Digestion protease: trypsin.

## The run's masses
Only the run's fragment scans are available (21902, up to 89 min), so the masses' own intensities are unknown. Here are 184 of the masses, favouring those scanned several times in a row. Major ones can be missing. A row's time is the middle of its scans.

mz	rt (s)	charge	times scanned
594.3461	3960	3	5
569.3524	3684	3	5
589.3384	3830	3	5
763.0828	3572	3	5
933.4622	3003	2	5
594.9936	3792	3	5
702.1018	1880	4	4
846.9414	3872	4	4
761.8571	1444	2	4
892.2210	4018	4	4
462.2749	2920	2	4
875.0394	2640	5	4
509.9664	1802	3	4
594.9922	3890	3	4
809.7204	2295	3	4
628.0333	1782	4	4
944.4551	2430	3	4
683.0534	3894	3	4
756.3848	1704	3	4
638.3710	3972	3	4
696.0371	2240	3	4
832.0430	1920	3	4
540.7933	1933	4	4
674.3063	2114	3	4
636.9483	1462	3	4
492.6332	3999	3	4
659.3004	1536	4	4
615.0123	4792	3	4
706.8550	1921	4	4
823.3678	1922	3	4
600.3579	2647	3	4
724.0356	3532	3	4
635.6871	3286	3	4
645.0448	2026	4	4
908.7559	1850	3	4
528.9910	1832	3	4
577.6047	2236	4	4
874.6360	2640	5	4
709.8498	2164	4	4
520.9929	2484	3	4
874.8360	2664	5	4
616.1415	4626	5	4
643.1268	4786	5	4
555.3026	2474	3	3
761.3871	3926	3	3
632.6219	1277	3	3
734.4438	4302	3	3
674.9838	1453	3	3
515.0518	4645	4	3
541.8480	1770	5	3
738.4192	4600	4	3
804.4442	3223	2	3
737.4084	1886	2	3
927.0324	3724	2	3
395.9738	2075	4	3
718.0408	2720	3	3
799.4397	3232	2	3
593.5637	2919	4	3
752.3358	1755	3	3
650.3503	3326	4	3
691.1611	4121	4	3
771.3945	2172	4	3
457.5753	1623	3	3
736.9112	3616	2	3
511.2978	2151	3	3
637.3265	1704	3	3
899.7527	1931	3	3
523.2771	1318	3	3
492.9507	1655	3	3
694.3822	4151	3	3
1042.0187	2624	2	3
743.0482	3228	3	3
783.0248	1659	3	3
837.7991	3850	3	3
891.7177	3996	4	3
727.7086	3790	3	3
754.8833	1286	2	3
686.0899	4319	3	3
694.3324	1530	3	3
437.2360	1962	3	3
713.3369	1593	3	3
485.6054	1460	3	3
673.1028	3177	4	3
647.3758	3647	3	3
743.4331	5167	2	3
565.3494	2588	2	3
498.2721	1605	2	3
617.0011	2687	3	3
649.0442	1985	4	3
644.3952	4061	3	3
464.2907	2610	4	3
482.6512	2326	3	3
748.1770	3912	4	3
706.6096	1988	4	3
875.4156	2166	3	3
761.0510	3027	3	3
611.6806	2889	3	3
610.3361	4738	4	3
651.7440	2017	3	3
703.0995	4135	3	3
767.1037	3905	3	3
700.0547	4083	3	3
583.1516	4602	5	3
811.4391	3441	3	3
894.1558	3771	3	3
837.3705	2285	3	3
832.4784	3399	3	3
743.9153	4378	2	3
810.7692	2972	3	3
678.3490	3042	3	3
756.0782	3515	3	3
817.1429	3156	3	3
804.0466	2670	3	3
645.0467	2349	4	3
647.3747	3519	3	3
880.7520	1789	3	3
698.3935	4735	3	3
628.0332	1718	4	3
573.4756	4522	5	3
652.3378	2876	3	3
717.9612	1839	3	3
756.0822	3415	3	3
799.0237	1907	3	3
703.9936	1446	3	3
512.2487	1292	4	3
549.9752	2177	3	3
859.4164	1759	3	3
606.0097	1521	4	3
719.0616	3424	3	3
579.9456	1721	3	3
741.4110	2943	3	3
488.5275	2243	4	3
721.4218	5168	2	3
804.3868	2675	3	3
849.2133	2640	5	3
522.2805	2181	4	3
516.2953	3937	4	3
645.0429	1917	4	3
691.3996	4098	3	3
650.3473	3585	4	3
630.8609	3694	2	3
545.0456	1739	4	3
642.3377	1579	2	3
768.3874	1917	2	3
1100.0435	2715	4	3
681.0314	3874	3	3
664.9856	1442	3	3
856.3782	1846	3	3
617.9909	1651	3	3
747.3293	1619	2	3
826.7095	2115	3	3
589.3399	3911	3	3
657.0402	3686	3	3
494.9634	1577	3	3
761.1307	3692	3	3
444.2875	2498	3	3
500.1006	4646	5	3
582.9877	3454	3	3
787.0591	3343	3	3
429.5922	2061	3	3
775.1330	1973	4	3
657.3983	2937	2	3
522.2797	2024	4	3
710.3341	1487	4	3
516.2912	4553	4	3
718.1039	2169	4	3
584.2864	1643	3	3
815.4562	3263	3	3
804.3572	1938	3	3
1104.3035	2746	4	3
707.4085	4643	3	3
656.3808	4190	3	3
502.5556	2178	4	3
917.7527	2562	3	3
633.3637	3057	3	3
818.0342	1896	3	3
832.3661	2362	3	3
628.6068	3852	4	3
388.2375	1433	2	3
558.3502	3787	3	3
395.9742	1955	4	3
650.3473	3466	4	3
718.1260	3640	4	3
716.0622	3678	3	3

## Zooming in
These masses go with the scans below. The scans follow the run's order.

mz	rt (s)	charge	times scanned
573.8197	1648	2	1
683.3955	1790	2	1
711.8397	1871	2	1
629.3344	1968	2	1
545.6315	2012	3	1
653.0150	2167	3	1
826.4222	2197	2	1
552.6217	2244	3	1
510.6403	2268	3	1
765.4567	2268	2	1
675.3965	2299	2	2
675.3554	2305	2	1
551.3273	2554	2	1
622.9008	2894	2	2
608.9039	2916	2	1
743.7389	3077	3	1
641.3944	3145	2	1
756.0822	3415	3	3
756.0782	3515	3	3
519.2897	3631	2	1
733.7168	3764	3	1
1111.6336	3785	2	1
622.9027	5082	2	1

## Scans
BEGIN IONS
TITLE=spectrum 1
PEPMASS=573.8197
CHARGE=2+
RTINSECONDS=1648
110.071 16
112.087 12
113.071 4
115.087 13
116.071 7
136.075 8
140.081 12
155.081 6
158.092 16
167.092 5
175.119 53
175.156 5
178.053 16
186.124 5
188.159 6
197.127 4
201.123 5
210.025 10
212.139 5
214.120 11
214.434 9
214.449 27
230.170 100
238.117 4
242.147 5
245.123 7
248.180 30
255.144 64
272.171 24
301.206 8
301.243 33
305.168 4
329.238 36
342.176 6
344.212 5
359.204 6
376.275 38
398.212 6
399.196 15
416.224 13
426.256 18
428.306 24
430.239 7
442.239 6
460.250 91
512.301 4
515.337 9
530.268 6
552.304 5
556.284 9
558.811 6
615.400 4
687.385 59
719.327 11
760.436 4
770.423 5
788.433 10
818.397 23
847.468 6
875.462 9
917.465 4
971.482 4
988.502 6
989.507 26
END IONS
Leading candidate: (tmt)-VVSGDTSPR
Estimated confidence: confident
Peaks accounted for:
| m/z | ion |
|---|---|
| 112.087 | imm. R-NH3 |
| 158.092 | y1-NH3 |
| 175.119 | y1 |
| 230.170 | intact tag |
| 255.144 | y2-NH3 |
| 272.171 | y2 |
| 301.243 | a1 |
| 329.238 | b1 |
| 342.176 | y3-NH3 |
| 359.204 | y3 |
| 428.306 | b2 |
| 442.239 | y4-H2O |
| 460.250 | y4 |
| 515.337 | b3 |
| 687.385 | b5 |
| 719.327 | y7 |
| 760.436 | a6 |
| 770.423 | b6-H2O |
| 788.433 | b6 |
| 818.397 | y8 |
| 847.468 | a7 |
| 875.462 | b7 |

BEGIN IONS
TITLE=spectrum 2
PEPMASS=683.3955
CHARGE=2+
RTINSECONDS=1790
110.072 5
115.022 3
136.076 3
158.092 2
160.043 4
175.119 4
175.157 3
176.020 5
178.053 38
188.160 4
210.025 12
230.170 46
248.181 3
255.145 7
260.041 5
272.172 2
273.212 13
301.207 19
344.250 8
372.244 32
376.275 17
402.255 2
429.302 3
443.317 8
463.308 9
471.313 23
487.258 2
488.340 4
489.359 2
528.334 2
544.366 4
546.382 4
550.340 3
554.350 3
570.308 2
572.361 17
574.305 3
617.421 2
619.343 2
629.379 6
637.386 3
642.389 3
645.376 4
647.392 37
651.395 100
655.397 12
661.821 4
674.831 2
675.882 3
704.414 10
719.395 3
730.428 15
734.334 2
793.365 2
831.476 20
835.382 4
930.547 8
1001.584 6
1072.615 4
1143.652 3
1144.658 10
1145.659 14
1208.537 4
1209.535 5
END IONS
Leading candidate: (tmt)-AAVTM(ox)PSSK(tmt)
Estimated confidence: confident
Peaks accounted for:
| m/z | ion |
|---|---|
| 230.170 | intact tag |
| 273.212 | a1 |
| 301.207 | b1 |
| 344.250 | a2 |
| 372.244 | b2 |
| 376.275 | y1 |
| 443.317 | a3 |
| 463.308 | y2 |
| 471.313 | b3 |
| 544.366 | a4 |
| 550.340 | y3 |
| 554.350 | b4-H2O |
| 572.361 | b4 |
| 629.379 | y4-H2O |
| 647.392 | y4 |
| 651.395 | precursor-CH4SO(2+) |
| 655.397 | b5-CH4SO |
| 719.395 | b5 |
| 730.428 | y5-CH4SO |
| 831.476 | y6-CH4SO |
| 930.547 | y7-CH4SO |
| 1001.584 | y8-CH4SO |
Apparently also in the isolation window: (tmt)-GTGEC(cam)TPYPR/2 at m/z 683.84, with y1 175.119, y2 272.172, b4 574.305, b5 734.334, y6 793.365, b6 835.382

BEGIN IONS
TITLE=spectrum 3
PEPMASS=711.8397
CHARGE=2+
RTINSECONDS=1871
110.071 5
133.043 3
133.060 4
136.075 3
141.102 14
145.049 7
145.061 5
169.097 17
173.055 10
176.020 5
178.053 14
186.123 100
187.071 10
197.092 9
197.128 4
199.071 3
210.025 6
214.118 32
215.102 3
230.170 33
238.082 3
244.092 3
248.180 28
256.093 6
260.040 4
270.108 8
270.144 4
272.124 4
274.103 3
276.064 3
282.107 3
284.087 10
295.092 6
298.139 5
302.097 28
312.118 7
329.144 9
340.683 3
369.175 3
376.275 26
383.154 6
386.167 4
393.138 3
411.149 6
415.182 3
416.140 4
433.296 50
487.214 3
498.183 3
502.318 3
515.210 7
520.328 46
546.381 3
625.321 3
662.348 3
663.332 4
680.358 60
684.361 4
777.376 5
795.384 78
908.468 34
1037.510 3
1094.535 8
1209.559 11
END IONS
Leading candidate: NVDGEIDC(cam)SGK(tmt)
Estimated confidence: confident
Peaks accounted for:
| m/z | ion |
|---|---|
| 133.043 | imm. C(cam) |
| 145.061 | int. SG |
| 173.055 | int. DG |
| 186.123 | a2 |
| 187.071 | int. GE |
| 197.092 | b2-NH3 |
| 214.118 | b2 |
| 215.102 | int. VD |
| 230.170 | intact tag |
| 272.124 | int. VDG |
| 276.064 | int. DC(cam) |
| 284.087 | int. DGE-H2O |
| 302.097 | int. DGE |
| 312.118 | b3-NH3 |
| 329.144 | b3 |
| 376.275 | y1 |
| 386.167 | b4 |
| 415.182 | int. DGEI |
| 433.296 | y2 |
| 487.214 | a5 |
| 498.183 | b5-NH3 |
| 502.318 | y3-H2O |
| 515.210 | b5 |
| 520.328 | y3 |
| 662.348 | y4-H2O |
| 663.332 | y4-NH3 |
| 680.358 | y4 |
| 777.376 | y5-H2O |
| 795.384 | y5 |
| 908.468 | y6 |
| 1037.510 | y7 |
| 1094.535 | y8 |
| 1209.559 | y9 |

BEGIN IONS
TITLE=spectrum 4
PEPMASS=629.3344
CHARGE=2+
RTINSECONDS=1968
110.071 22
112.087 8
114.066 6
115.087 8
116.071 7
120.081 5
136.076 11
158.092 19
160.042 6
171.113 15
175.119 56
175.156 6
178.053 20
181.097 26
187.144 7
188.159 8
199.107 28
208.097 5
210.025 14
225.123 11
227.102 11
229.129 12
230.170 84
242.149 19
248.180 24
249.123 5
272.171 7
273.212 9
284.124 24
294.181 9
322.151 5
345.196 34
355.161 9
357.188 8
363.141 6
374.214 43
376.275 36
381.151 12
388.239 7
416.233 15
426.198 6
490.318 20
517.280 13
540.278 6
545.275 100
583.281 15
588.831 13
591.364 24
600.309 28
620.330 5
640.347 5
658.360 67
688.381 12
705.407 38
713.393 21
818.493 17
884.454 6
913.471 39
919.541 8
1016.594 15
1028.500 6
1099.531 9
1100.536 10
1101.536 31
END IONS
Leading candidate: (tmt)-DAEIPEGAAR
Estimated confidence: confident
Peaks accounted for:
| m/z | ion |
|---|---|
| 112.087 | imm. R-NH3 |
| 158.092 | y1-NH3 |
| 175.119 | y1 |
| 199.107 | int. PE-CO |
| 227.102 | int. PE |
| 229.129 | y2-NH3 |
| 230.170 | intact tag |
| 284.124 | int. PEG |
| 345.196 | b1 |
| 355.161 | int. PEGA |
| 357.188 | y4-NH3 |
| 374.214 | y4 |
| 388.239 | a2 |
| 416.233 | b2 |
| 426.198 | int. PEGAA |
| 517.280 | a3 |
| 545.275 | b3 |
| 583.281 | y6-NH3 |
| 600.309 | y6 |
| 620.330 | precursor-H2O(2+) |
| 640.347 | b4-H2O |
| 658.360 | b4 |
| 713.393 | y7 |
| 884.454 | b6 |
| 913.471 | y9 |

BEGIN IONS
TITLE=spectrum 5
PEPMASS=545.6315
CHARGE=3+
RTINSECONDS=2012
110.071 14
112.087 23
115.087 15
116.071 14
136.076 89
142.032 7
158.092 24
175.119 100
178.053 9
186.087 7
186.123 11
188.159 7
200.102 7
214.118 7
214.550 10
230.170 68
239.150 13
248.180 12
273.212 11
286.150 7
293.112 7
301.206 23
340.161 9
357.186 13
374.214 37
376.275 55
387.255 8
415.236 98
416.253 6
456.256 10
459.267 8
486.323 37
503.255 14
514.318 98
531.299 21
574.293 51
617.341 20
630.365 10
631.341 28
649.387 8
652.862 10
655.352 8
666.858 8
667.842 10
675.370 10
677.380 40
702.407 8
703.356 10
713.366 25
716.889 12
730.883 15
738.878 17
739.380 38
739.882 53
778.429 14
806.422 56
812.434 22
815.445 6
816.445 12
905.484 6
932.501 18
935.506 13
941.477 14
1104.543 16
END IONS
Leading candidate: (tmt)-ANVYEVRAEAQR
Estimated confidence: confident
Peaks accounted for:
| m/z | ion |
|---|---|
| 112.087 | imm. R-NH3 |
| 136.076 | imm. Y |
| 158.092 | y1-NH3 |
| 175.119 | y1 |
| 186.123 | int. NV-CO |
| 200.102 | int. AQ |
| 214.118 | int. NV |
| 230.170 | intact tag |
| 273.212 | a1 |
| 286.150 | y2-NH3 |
| 293.112 | int. YE |
| 301.206 | b1 |
| 357.186 | y3-NH3 |
| 374.214 | y3 |
| 387.255 | a2 |
| 415.236 | y7(2+) |
| 456.256 | int. EVRA |
| 486.323 | a3 |
| 503.255 | y4 |
| 514.318 | b3 |
| 531.299 | b7(2+) |
| 574.293 | y5 |
| 631.341 | b9(2+) |
| 649.387 | a4 |
| 666.858 | b10(2+) |
| 667.842 | y11(2+) |
| 677.380 | b4 |
| 713.366 | y6-NH3 |
| 730.883 | b11(2+) |
| 778.429 | a5 |
| 806.422 | b5 |
| 812.434 | y7-NH3 |
| 905.484 | b6 |
| 941.477 | y8-NH3 |
| 1104.543 | y9-NH3 |

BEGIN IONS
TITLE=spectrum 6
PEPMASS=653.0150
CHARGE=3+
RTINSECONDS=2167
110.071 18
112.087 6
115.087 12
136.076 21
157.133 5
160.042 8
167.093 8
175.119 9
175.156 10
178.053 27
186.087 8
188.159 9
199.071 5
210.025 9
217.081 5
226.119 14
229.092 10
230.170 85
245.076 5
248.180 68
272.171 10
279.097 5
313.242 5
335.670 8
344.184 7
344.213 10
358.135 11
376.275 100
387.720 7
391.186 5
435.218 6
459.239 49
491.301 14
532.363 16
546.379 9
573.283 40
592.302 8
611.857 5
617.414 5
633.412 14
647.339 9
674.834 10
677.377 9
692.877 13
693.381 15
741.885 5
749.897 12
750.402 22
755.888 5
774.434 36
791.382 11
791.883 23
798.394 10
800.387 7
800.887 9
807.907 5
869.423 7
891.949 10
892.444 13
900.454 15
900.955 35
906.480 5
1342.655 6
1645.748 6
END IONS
Leading candidate: (tmt)-NDNPQAASRPWDK(tmt)
Estimated confidence: confident
Peaks accounted for:
| m/z | ion |
|---|---|
| 112.087 | imm. R-NH3 |
| 230.170 | intact tag |
| 344.213 | b1 |
| 376.275 | y1 |
| 387.720 | y4(2+) |
| 459.239 | b2 |
| 491.301 | y2 |
| 573.283 | b3 |
| 592.302 | b9(2+) |
| 647.339 | precursor-NH3(3+) |
| 677.377 | y3 |
| 692.877 | y10(2+) |
| 693.381 | y10(2+) 13C |
| 749.897 | y11(2+) |
| 774.434 | y4 |
| 791.382 | b12(2+) |
| 798.394 | b5 |
| 869.423 | b6 |

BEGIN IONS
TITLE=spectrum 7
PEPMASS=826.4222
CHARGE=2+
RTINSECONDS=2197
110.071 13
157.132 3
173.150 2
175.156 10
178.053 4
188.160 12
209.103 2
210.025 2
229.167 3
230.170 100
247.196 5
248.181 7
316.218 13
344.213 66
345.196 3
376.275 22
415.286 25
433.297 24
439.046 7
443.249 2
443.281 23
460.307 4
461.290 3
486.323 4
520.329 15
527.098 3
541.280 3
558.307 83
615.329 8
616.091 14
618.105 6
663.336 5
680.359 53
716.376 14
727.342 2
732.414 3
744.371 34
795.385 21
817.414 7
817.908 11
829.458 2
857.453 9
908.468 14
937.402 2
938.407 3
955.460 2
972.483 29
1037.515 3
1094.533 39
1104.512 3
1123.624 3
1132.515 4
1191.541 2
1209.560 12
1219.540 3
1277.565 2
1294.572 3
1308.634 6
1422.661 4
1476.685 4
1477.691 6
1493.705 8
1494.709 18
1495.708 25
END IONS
Compared with scan 3, this peptide measures about 229.16 Da heavier. The peaks in common include scan 3's y2, y3, y4, y5, y6, y7, y8 and y9. Shifted by that mass: scan 3's b2 to 443.281, b3 to 558.307, b4 to 615.329, b5 to 744.371.
Leading candidate: (tmt)-NVDGEIDC(cam)SGK(tmt)
Estimated confidence: confident
Peaks accounted for:
| m/z | ion |
|---|---|
| 230.170 | intact tag |
| 316.218 | a1 |
| 344.213 | b1 |
| 376.275 | y1 |
| 415.286 | a2 |
| 433.297 | y2 |
| 443.281 | b2 |
| 520.329 | y3 |
| 541.280 | b3-NH3 |
| 558.307 | b3 |
| 615.329 | b4 |
| 663.336 | y4-NH3 |
| 680.359 | y4 |
| 716.376 | a5 |
| 727.342 | b5-NH3 |
| 744.371 | b5 |
| 795.385 | y5 |
| 817.414 | precursor-H2O(2+) |
| 817.908 | precursor-NH3(2+) |
| 829.458 | a6 |
| 857.453 | b6 |
| 908.468 | y6 |
| 955.460 | b7-NH3 |
| 972.483 | b7 |
| 1037.515 | y7 |
| 1094.533 | y8 |
| 1104.512 | a8 |
| 1132.515 | b8 |
| 1191.541 | y9-H2O |
| 1209.560 | y9 |
| 1219.540 | b9 |
| 1308.634 | y10 |

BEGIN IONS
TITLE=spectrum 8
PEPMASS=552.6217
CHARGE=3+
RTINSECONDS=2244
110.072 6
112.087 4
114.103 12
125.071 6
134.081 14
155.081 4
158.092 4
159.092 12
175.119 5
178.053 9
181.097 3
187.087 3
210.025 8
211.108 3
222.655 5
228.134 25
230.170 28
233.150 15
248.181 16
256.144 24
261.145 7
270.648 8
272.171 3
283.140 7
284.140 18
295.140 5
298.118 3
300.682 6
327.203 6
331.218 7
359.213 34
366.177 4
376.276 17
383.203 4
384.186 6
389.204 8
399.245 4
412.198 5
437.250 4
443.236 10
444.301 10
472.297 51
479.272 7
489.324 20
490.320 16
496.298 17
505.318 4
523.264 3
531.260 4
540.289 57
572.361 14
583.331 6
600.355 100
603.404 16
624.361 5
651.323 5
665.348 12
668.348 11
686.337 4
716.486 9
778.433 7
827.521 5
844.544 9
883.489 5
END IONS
Leading candidate: no confident match

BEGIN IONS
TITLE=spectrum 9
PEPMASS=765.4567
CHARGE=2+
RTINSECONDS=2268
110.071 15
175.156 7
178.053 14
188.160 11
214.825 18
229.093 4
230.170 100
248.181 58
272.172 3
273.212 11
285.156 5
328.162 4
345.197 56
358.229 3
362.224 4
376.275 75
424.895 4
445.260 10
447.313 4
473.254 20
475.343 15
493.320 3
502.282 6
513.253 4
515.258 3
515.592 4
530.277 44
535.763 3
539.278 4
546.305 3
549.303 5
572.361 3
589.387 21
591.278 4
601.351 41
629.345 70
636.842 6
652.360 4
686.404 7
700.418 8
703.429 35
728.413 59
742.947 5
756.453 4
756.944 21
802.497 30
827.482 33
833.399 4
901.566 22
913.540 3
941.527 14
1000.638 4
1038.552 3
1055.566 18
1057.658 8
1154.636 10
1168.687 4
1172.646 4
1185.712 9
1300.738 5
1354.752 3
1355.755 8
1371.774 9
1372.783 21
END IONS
Leading candidate: (tmt)-DQGVVVNNVK(tmt)
Estimated confidence: confident
Peaks accounted for:
| m/z | ion |
|---|---|
| 229.093 | int. NN |
| 230.170 | intact tag |
| 285.156 | int. QGV |
| 328.162 | int. VNN |
| 345.197 | b1 |
| 376.275 | y1 |
| 445.260 | a2 |
| 473.254 | b2 |
| 475.343 | y2 |
| 502.282 | a3 |
| 513.253 | b3-NH3 |
| 530.277 | b3 |
| 572.361 | y3-NH3 |
| 589.387 | y3 |
| 601.351 | a4 |
| 629.345 | b4 |
| 686.404 | y4-NH3 |
| 700.418 | a5 |
| 703.429 | y4 |
| 728.413 | b5 |
| 756.453 | precursor-H2O(2+) |
| 756.944 | precursor-NH3(2+) |
| 802.497 | y5 |
| 827.482 | b6 |
| 901.566 | y6 |
| 941.527 | b7 |
| 1000.638 | y7 |
| 1055.566 | b8 |
| 1057.658 | y8 |
| 1154.636 | b9 |
| 1168.687 | y9-NH3 |
| 1185.712 | y9 |

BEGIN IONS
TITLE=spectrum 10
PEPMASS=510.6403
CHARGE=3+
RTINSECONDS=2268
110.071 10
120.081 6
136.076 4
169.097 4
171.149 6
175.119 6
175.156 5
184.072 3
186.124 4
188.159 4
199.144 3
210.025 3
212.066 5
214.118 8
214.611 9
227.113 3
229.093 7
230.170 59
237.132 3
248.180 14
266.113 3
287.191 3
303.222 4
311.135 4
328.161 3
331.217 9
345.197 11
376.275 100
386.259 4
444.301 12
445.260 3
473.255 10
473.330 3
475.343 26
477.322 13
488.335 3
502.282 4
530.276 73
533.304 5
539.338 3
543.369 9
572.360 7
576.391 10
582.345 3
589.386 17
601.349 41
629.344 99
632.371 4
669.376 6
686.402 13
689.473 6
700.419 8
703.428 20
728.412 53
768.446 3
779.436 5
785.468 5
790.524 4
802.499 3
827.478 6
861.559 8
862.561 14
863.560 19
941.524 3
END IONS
Same neutral mass as scan 9, in a different charge state and at about the same time. Shared peaks include scan 9's b5, b6, b7, y1, y2, y3, y4 and y5.
Leading candidate: (tmt)-DQGVVVNNVK(tmt)
Estimated confidence: confident
Peaks accounted for:
| m/z | ion |
|---|---|
| 171.149 | int. VV-CO |
| 186.124 | int. VN-CO |
| 199.144 | int. VV |
| 214.118 | int. VN |
| 229.093 | int. NN |
| 230.170 | intact tag |
| 328.161 | int. VNN |
| 345.197 | b1 |
| 376.275 | y1 |
| 445.260 | a2 |
| 473.255 | b2 |
| 475.343 | y2 |
| 502.282 | a3 |
| 530.276 | b3 |
| 572.360 | y3-NH3 |
| 589.386 | y3 |
| 601.349 | a4 |
| 629.344 | b4 |
| 686.402 | y4-NH3 |
| 700.419 | a5 |
| 703.428 | y4 |
| 728.412 | b5 |
| 785.468 | y5-NH3 |
| 802.499 | y5 |
| 827.478 | b6 |
| 941.524 | b7 |

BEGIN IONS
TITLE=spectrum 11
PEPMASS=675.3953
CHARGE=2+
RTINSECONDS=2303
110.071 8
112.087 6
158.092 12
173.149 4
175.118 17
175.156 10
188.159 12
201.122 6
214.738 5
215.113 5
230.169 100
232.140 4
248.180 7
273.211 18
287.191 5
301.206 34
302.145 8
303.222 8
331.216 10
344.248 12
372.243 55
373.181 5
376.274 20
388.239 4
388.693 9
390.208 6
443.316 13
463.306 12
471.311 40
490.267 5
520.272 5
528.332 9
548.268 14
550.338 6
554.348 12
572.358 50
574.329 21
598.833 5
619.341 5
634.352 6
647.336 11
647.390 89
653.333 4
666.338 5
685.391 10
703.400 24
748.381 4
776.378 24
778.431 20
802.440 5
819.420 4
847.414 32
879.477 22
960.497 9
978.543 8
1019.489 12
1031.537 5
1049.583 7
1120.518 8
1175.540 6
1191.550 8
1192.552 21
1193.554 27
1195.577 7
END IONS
Relative to scan 2, this peptide measures about 16.00 Da lighter. Shared peaks include scan 2's b1, b2, b3, b4, y1, y2, y3 and y4. Shifted by that mass: scan 2's b5 to 703.400.
Leading candidate: (tmt)-AAVTMPSSK(tmt)
Estimated confidence: confident
Peaks accounted for:
| m/z | ion |
|---|---|
| 201.122 | int. VT |
| 230.169 | intact tag |
| 273.211 | a1 |
| 301.206 | b1 |
| 344.248 | a2 |
| 372.243 | b2 |
| 376.274 | y1 |
| 443.316 | a3 |
| 463.306 | y2 |
| 471.311 | b3 |
| 550.338 | y3 |
| 554.348 | b4-H2O |
| 572.358 | b4 |
| 647.390 | y4 |
| 685.391 | b5-H2O |
| 703.400 | b5 |
| 778.431 | y5 |
| 879.477 | y6 |
| 978.543 | y7 |
| 1049.583 | y8 |
Apparently also in the isolation window: (tmt)-TGC(cam)VEAIASGR/2 at m/z 675.36, with y1 175.118, y2 232.140, b2 388.239, y4 390.208, b3 548.268, y6 574.329, b4 647.336, b5 776.378, y8 802.440, b6 847.414, b7 960.497, y10 1019.489, b8 1031.537

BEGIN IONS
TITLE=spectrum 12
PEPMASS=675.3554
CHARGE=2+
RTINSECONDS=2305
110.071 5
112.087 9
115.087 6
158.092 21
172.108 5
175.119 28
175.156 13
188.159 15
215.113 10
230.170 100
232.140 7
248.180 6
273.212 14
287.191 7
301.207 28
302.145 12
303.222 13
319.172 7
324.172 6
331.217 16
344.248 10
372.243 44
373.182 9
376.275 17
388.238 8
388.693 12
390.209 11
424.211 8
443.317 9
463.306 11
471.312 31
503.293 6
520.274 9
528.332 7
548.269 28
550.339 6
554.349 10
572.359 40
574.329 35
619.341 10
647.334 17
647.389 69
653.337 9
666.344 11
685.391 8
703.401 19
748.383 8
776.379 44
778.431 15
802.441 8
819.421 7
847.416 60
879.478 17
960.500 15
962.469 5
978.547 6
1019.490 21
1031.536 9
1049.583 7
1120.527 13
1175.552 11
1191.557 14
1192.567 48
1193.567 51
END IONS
Leading candidate: (tmt)-TGC(cam)VEAIASGR
Estimated confidence: confident
Peaks accounted for:
| m/z | ion |
|---|---|
| 112.087 | imm. R-NH3 |
| 158.092 | y1-NH3 |
| 175.119 | y1 |
| 215.113 | y2-NH3 |
| 230.170 | intact tag |
| 232.140 | y2 |
| 302.145 | y3-NH3 |
| 303.222 | a1 |
| 319.172 | y3 |
| 331.217 | b1 |
| 373.182 | y4-NH3 |
| 388.238 | b2 |
| 390.209 | y4 |
| 503.293 | y5 |
| 520.274 | a3 |
| 548.269 | b3 |
| 574.329 | y6 |
| 619.341 | a4 |
| 647.334 | b4 |
| 666.344 | precursor-H2O(2+) |
| 748.383 | a5 |
| 776.379 | b5 |
| 802.441 | y8 |
| 819.421 | a6 |
| 847.416 | b6 |
| 960.500 | b7 |
| 962.469 | y9 |
| 1019.490 | y10 |
| 1031.536 | b8 |
Apparently also in the isolation window: (tmt)-AAVTMPSSK(tmt)/2 at m/z 675.40, with b2 372.243, y1 376.275, y2 463.306, b3 471.312, y3 550.339, b4 572.359, y4 647.389, b5 703.401, y5 778.431, y6 879.478, y7 978.547, y8 1049.583

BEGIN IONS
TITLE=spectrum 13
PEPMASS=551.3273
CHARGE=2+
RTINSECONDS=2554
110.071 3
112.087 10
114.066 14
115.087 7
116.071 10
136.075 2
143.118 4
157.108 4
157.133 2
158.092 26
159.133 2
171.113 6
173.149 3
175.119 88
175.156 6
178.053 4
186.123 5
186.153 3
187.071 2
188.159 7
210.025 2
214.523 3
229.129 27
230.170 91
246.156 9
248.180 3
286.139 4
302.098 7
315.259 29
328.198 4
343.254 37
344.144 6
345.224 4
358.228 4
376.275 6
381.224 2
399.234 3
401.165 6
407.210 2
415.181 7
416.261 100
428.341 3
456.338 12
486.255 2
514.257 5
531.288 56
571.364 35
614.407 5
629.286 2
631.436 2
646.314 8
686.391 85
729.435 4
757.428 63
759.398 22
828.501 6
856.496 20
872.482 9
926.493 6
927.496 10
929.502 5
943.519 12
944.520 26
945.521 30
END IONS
Leading candidate: (tmt)-IIDDAVAR
Estimated confidence: confident
Peaks accounted for:
| m/z | ion |
|---|---|
| 112.087 | imm. R-NH3 |
| 143.118 | int. AV-CO |
| 157.108 | y1-H2O |
| 158.092 | y1-NH3 |
| 171.113 | int. AV |
| 175.119 | y1 |
| 187.071 | int. DA |
| 229.129 | y2-NH3 |
| 230.170 | intact tag |
| 246.156 | y2 |
| 286.139 | int. DAV |
| 302.098 | int. DDA |
| 315.259 | a1 |
| 328.198 | y3-NH3 |
| 343.254 | b1 |
| 344.144 | int. IDD |
| 345.224 | y3 |
| 399.234 | y4-NH3 |
| 401.165 | int. DDAV |
| 415.181 | int. IDDA |
| 416.261 | y4 |
| 428.341 | a2 |
| 456.338 | b2 |
| 514.257 | y5-NH3 |
| 531.288 | y5 |
| 571.364 | b3 |
| 629.286 | y6-NH3 |
| 646.314 | y6 |
| 686.391 | b4 |
| 729.435 | a5 |
| 757.428 | b5 |
| 759.398 | y7 |
| 828.501 | a6 |
| 856.496 | b6 |

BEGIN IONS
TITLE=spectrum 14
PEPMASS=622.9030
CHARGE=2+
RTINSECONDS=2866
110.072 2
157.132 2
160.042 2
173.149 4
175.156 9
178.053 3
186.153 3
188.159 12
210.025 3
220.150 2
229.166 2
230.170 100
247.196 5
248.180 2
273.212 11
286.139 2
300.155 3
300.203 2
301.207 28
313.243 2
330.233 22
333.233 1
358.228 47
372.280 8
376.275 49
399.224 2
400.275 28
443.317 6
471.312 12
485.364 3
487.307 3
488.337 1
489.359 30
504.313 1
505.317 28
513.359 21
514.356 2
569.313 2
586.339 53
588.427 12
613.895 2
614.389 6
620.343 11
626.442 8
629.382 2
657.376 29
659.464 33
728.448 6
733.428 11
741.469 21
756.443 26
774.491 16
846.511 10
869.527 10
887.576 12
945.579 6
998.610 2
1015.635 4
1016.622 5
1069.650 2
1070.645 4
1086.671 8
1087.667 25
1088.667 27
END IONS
Leading candidate: (tmt)-QIDAVLK(tmt)
Estimated confidence: confident
Peaks accounted for:
| m/z | ion |
|---|---|
| 230.170 | intact tag |
| 286.139 | int. DAV |
| 300.155 | int. IDA |
| 330.233 | y4(2+) |
| 358.228 | b1 |
| 376.275 | y1 |
| 399.224 | int. IDAV |
| 443.317 | a2 |
| 471.312 | b2 |
| 489.359 | y2 |
| 569.313 | b3-NH3 |
| 586.339 | b3 |
| 588.427 | y3 |
| 613.895 | precursor-H2O(2+) |
| 614.389 | precursor-NH3(2+) |
| 629.382 | a4 |
| 657.376 | b4 |
| 659.464 | y4 |
| 728.448 | a5 |
| 756.443 | b5 |
| 774.491 | y5 |
| 869.527 | b6 |
| 887.576 | y6 |

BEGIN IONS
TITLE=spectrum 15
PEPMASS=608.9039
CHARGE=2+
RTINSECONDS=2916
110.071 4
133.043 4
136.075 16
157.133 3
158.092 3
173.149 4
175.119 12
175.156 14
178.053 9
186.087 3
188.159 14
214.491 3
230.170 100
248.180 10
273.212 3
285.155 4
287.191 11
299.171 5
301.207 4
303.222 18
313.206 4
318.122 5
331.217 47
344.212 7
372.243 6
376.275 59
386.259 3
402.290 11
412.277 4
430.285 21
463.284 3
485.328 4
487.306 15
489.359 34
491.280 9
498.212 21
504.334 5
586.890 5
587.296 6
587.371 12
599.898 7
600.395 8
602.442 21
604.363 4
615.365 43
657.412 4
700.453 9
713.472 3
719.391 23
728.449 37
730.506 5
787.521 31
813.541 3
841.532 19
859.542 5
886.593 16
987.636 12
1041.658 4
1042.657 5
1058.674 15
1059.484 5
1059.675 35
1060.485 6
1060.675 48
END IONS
Leading candidate: (tmt)-TVGQLLK(tmt)
Estimated confidence: fairly confident
Close rivals: (tmt)-AALTAALK(tmt) - doubtful
More than one peptide fits the precursor and some of the fragments.
Fragments explained for the first candidate:
| m/z | ion |
|---|---|
| 158.092 | int. GQ-CO |
| 186.087 | int. GQ |
| 230.170 | intact tag |
| 285.155 | int. VGQ |
| 299.171 | int. GQL |
| 303.222 | a1 |
| 331.217 | b1 |
| 376.275 | y1 |
| 402.290 | a2 |
| 412.277 | b2-H2O |
| 430.285 | b2 |
| 487.306 | b3 |
| 489.359 | y2 |
| 587.371 | a4 |
| 599.898 | precursor-H2O(2+) |
| 600.395 | precursor-NH3(2+) |
| 602.442 | y3 |
| 615.365 | b4 |
| 700.453 | a5 |
| 713.472 | y4-NH3 |
| 728.449 | b5 |
| 730.506 | y4 |
| 787.521 | y5 |
| 813.541 | a6 |
| 841.532 | b6 |
| 886.593 | y6 |

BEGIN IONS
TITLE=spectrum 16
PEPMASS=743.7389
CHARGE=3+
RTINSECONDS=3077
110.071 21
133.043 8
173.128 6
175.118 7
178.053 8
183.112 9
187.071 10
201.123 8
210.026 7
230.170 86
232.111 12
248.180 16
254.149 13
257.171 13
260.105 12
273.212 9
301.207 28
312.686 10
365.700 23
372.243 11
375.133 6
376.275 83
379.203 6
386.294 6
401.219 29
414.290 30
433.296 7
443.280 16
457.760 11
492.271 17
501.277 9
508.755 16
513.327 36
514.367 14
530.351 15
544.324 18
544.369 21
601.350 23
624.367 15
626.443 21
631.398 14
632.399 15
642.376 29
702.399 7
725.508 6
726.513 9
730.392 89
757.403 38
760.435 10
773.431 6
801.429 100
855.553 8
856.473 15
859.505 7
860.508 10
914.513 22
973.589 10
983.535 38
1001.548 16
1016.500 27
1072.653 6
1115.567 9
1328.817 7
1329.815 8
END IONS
Leading candidate: (tmt)-AAATGEALSLVC(cam)VDEHK(tmt)
Estimated confidence: confident
Peaks accounted for:
| m/z | ion |
|---|---|
| 110.071 | imm. H |
| 133.043 | imm. C(cam) |
| 173.128 | int. LS-CO |
| 183.112 | int. LS-H2O |
| 187.071 | int. GE |
| 201.123 | int. LS |
| 230.170 | intact tag |
| 232.111 | int. VC(cam)-CO |
| 257.171 | y2(2+) |
| 260.105 | int. VC(cam) |
| 273.212 | a1 |
| 301.207 | b1 |
| 312.686 | y3-H2O(2+) |
| 372.243 | b2 |
| 375.133 | int. C(cam)VD |
| 376.275 | y1 |
| 379.203 | y4(2+) |
| 443.280 | b3 |
| 508.755 | y6(2+) |
| 544.324 | b4 |
| 601.350 | b5 |
| 624.367 | y3-H2O |
| 642.376 | y3 |
| 702.399 | a6 |
| 730.392 | b6 |
| 757.403 | y4 |
| 773.431 | a7 |
| 801.429 | b7 |
| 856.473 | y5 |
| 914.513 | b8 |
| 983.535 | b9-H2O |
| 1001.548 | b9 |
| 1016.500 | y6 |
| 1115.567 | y7 |
Apparently also in the isolation window: (tmt)-ALVIVESPAK(tmt)/2 at m/z 742.98, with b2 414.290, y3 544.369, b4 626.443, y4 631.398, b5 725.508, y5 760.435, y6 859.505

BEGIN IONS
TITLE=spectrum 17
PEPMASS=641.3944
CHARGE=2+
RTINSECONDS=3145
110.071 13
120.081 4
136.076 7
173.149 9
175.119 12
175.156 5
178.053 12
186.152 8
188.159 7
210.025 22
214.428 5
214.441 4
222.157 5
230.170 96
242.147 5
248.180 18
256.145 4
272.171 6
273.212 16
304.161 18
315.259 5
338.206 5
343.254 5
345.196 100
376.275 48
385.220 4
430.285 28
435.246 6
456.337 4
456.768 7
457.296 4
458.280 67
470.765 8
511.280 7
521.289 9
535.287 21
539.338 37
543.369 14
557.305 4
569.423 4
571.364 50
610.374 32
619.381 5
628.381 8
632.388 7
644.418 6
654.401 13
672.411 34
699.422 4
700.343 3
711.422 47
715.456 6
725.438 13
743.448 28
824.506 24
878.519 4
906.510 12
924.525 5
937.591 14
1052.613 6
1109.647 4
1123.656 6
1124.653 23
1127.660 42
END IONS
Leading candidate: (tmt)-DLLTAYK(tmt)
Estimated confidence: confident
Peaks accounted for:
| m/z | ion |
|---|---|
| 136.076 | imm. Y |
| 230.170 | intact tag |
| 345.196 | b1 |
| 376.275 | y1 |
| 430.285 | a2 |
| 458.280 | b2 |
| 539.338 | y2 |
| 543.369 | a3 |
| 571.364 | b3 |
| 610.374 | y3 |
| 632.388 | precursor-H2O(2+) |
| 644.418 | a4 |
| 654.401 | b4-H2O |
| 672.411 | b4 |
| 711.422 | y4 |
| 715.456 | a5 |
| 725.438 | b5-H2O |
| 743.448 | b5 |
| 824.506 | y5 |
| 878.519 | a6 |
| 906.510 | b6 |
| 937.591 | y6 |

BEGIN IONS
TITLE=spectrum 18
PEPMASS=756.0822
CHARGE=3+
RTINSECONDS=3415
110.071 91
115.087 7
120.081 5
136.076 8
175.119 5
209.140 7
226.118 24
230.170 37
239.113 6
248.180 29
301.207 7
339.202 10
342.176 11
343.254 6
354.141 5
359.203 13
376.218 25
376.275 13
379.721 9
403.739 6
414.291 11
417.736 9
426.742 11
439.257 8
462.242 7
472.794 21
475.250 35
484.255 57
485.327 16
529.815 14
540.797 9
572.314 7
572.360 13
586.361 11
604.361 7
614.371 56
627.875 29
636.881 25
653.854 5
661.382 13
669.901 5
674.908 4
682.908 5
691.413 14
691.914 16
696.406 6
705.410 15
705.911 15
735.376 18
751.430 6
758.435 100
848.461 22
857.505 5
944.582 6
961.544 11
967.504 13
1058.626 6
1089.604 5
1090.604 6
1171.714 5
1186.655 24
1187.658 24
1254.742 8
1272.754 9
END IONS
Leading candidate: (tmt)-AIAEHTDLPQILYNVPSR
Estimated confidence: confident
Peaks accounted for:
| m/z | ion |
|---|---|
| 110.071 | imm. H |
| 136.076 | imm. Y |
| 175.119 | y1 |
| 226.118 | int. PQ |
| 230.170 | intact tag |
| 239.113 | int. HT |
| 301.207 | b1 |
| 339.202 | int. LPQ |
| 342.176 | y3-NH3 |
| 354.141 | int. HTD |
| 359.203 | y3 |
| 376.218 | b5(2+) |
| 414.291 | b2 |
| 417.736 | b6-H2O(2+) |
| 426.742 | b6(2+) |
| 475.250 | b7-H2O(2+) |
| 484.255 | b7(2+) |
| 485.327 | b3 |
| 540.797 | b8(2+) |
| 572.314 | y5 |
| 614.371 | b4 |
| 735.376 | y6 |
| 751.430 | b5 |
| 848.461 | y7 |
| 961.544 | y8 |
| 967.504 | b7 |
| 1089.604 | y9 |
| 1090.604 | y9 13C |
| 1186.655 | y10 |
| 1187.658 | y10 13C |

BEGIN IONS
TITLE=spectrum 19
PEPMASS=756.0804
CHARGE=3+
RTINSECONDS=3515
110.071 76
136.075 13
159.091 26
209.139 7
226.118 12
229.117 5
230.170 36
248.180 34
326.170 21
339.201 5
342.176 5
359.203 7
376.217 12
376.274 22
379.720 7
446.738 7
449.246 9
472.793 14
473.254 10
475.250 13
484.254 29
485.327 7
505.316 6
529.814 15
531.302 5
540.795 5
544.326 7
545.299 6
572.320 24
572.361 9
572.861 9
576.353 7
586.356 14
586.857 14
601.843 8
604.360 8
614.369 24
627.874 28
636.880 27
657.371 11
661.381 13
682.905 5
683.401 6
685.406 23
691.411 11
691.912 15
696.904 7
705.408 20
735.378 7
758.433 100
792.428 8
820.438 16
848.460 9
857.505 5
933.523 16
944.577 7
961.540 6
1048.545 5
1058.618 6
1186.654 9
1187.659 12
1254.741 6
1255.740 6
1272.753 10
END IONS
The same precursor as scan 18, but 2 min later. Recurring here: that scan's b5(2+), b7(2+), b8(2+), y3, y6, y7, y8 and y10.
Leading candidate: (tmt)-AIAEHTDLPQILYNVPSR
Estimated confidence: fairly confident
Peaks accounted for:
| m/z | ion |
|---|---|
| 110.071 | imm. H |
| 136.075 | imm. Y |
| 230.170 | intact tag |
| 326.170 | int. DLP |
| 339.201 | int. LPQ |
| 342.176 | y3-NH3 |
| 359.203 | y3 |
| 376.217 | b5(2+) |
| 475.250 | b7-H2O(2+) |
| 484.254 | b7(2+) |
| 485.327 | b3 |
| 540.795 | b8(2+) |
| 545.299 | y9(2+) |
| 614.369 | b4 |
| 735.378 | y6 |
| 848.460 | y7 |
| 961.540 | y8 |
| 1186.654 | y10 |
| 1187.659 | y10 13C |

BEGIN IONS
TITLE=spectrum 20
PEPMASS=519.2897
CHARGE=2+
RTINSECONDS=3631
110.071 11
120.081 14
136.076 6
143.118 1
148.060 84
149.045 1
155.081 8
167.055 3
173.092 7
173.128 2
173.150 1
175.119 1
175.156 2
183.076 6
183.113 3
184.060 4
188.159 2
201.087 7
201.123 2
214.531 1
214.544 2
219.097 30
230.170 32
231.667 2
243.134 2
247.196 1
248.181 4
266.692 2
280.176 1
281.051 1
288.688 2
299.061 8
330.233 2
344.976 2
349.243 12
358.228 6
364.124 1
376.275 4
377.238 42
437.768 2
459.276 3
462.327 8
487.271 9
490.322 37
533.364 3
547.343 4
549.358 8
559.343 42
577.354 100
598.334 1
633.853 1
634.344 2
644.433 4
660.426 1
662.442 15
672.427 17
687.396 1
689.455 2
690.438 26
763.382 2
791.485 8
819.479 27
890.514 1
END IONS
Leading candidate: (tmt)-FISIEAE
Estimated confidence: confident
Peaks accounted for:
| m/z | ion |
|---|---|
| 120.081 | imm. F |
| 148.060 | y1 |
| 173.128 | int. IS-CO |
| 183.113 | int. IS-H2O |
| 201.087 | y2-H2O |
| 201.123 | int. IS |
| 219.097 | y2 |
| 230.170 | intact tag |
| 243.134 | int. IE |
| 349.243 | a1 |
| 377.238 | b1 |
| 462.327 | a2 |
| 490.322 | b2 |
| 549.358 | a3 |
| 559.343 | b3-H2O |
| 577.354 | b3 |
| 662.442 | a4 |
| 672.427 | b4-H2O |
| 690.438 | b4 |
| 791.485 | a5 |
| 819.479 | b5 |
| 890.514 | b6 |

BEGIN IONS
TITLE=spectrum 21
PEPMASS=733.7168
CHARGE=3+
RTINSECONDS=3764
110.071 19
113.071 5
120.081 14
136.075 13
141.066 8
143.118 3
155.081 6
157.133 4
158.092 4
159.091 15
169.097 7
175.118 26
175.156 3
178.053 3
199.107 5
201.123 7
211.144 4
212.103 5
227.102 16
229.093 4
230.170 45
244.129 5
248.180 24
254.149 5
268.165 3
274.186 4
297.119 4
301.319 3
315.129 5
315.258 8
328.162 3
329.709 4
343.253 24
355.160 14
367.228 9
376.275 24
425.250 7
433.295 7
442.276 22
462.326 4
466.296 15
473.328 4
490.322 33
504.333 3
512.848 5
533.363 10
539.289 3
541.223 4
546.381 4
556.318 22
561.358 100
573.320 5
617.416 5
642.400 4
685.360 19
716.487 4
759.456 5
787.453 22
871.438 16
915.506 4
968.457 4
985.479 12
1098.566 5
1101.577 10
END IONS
Leading candidate: (tmt)-LFAPEQADLNWENPAVR
Estimated confidence: confident
Peaks accounted for:
| m/z | ion |
|---|---|
| 120.081 | imm. F |
| 158.092 | y1-NH3 |
| 159.091 | imm. W |
| 169.097 | int. AP |
| 175.118 | y1 |
| 199.107 | int. PE-CO |
| 212.103 | int. NP |
| 227.102 | int. PE |
| 230.170 | intact tag |
| 268.165 | int. PAV |
| 274.186 | y2 |
| 315.129 | int. QAD |
| 315.258 | a1 |
| 343.253 | b1 |
| 355.160 | int. PEQ |
| 425.250 | y4-NH3 |
| 442.276 | y4 |
| 462.326 | a2 |
| 490.322 | b2 |
| 533.363 | a3 |
| 539.289 | y5-NH3 |
| 541.223 | int. PEQAD |
| 556.318 | y5 |
| 561.358 | b3 |
| 685.360 | y6 |
| 759.456 | a5 |
| 787.453 | b5 |
| 871.438 | y7 |
| 915.506 | b6 |
| 968.457 | y8-NH3 |
| 985.479 | y8 |
| 1098.566 | y9 |
| 1101.577 | b8 |

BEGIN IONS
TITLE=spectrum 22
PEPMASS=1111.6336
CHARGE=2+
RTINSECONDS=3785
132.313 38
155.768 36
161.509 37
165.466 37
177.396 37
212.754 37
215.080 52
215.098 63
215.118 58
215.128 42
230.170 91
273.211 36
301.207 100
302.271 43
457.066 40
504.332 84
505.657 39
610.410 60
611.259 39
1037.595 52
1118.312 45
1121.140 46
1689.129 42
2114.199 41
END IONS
Leading candidate: no confident match

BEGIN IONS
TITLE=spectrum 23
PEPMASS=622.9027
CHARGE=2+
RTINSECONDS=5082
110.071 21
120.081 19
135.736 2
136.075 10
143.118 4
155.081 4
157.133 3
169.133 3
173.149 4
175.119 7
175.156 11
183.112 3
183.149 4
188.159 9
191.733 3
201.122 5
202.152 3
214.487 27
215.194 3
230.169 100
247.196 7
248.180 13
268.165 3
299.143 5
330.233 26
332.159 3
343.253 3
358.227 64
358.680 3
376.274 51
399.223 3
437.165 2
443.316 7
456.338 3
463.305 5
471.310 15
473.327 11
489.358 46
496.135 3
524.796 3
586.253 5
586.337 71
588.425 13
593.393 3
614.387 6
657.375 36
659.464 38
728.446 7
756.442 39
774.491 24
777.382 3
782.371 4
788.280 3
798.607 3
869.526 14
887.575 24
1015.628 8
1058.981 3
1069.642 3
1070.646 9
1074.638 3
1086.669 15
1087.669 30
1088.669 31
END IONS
Same precursor as scan 14, but 37 min later. Shared peaks include that scan's b6, y1, y2, y3, y4, y4(2+), y5 and y6.
Leading candidate: (tmt)-QIDAVLK(tmt)
Estimated confidence: confident
Peaks accounted for:
| m/z | ion |
|---|---|
| 230.169 | intact tag |
| 330.233 | y4(2+) |
| 358.227 | b1 |
| 376.274 | y1 |
| 399.223 | int. IDAV |
| 443.316 | a2 |
| 471.310 | b2 |
| 489.358 | y2 |
| 586.337 | b3 |
| 588.425 | y3 |
| 614.387 | precursor-NH3(2+) |
| 657.375 | b4 |
| 659.464 | y4 |
| 728.446 | a5 |
| 756.442 | b5 |
| 774.491 | y5 |
| 869.526 | b6 |
| 887.575 | y6 |

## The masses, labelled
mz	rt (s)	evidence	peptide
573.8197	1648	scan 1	(tmt)-VVSGDTSPR
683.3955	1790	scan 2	(tmt)-AAVTM(ox)PSSK(tmt)
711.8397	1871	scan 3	NVDGEIDC(cam)SGK(tmt)
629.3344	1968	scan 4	(tmt)-DAEIPEGAAR
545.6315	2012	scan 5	(tmt)-ANVYEVRAEAQR
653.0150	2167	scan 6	(tmt)-NDNPQAASRPWDK(tmt)
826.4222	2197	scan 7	(tmt)-NVDGEIDC(cam)SGK(tmt)
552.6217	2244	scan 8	unassigned
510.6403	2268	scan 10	(tmt)-DQGVVVNNVK(tmt)
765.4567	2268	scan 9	(tmt)-DQGVVVNNVK(tmt)
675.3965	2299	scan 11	(tmt)-AAVTMPSSK(tmt)
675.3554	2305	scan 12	(tmt)-TGC(cam)VEAIASGR
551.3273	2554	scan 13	(tmt)-IIDDAVAR
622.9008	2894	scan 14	(tmt)-QIDAVLK(tmt)
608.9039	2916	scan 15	(tmt)-TVGQLLK(tmt)
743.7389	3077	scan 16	(tmt)-AAATGEALSLVC(cam)VDEHK(tmt)
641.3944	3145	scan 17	(tmt)-DLLTAYK(tmt)
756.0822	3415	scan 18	(tmt)-AIAEHTDLPQILYNVPSR
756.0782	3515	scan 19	(tmt)-AIAEHTDLPQILYNVPSR
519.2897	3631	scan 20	(tmt)-FISIEAE
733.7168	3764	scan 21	(tmt)-LFAPEQADLNWENPAVR
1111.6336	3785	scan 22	unassigned
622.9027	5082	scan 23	(tmt)-QIDAVLK(tmt)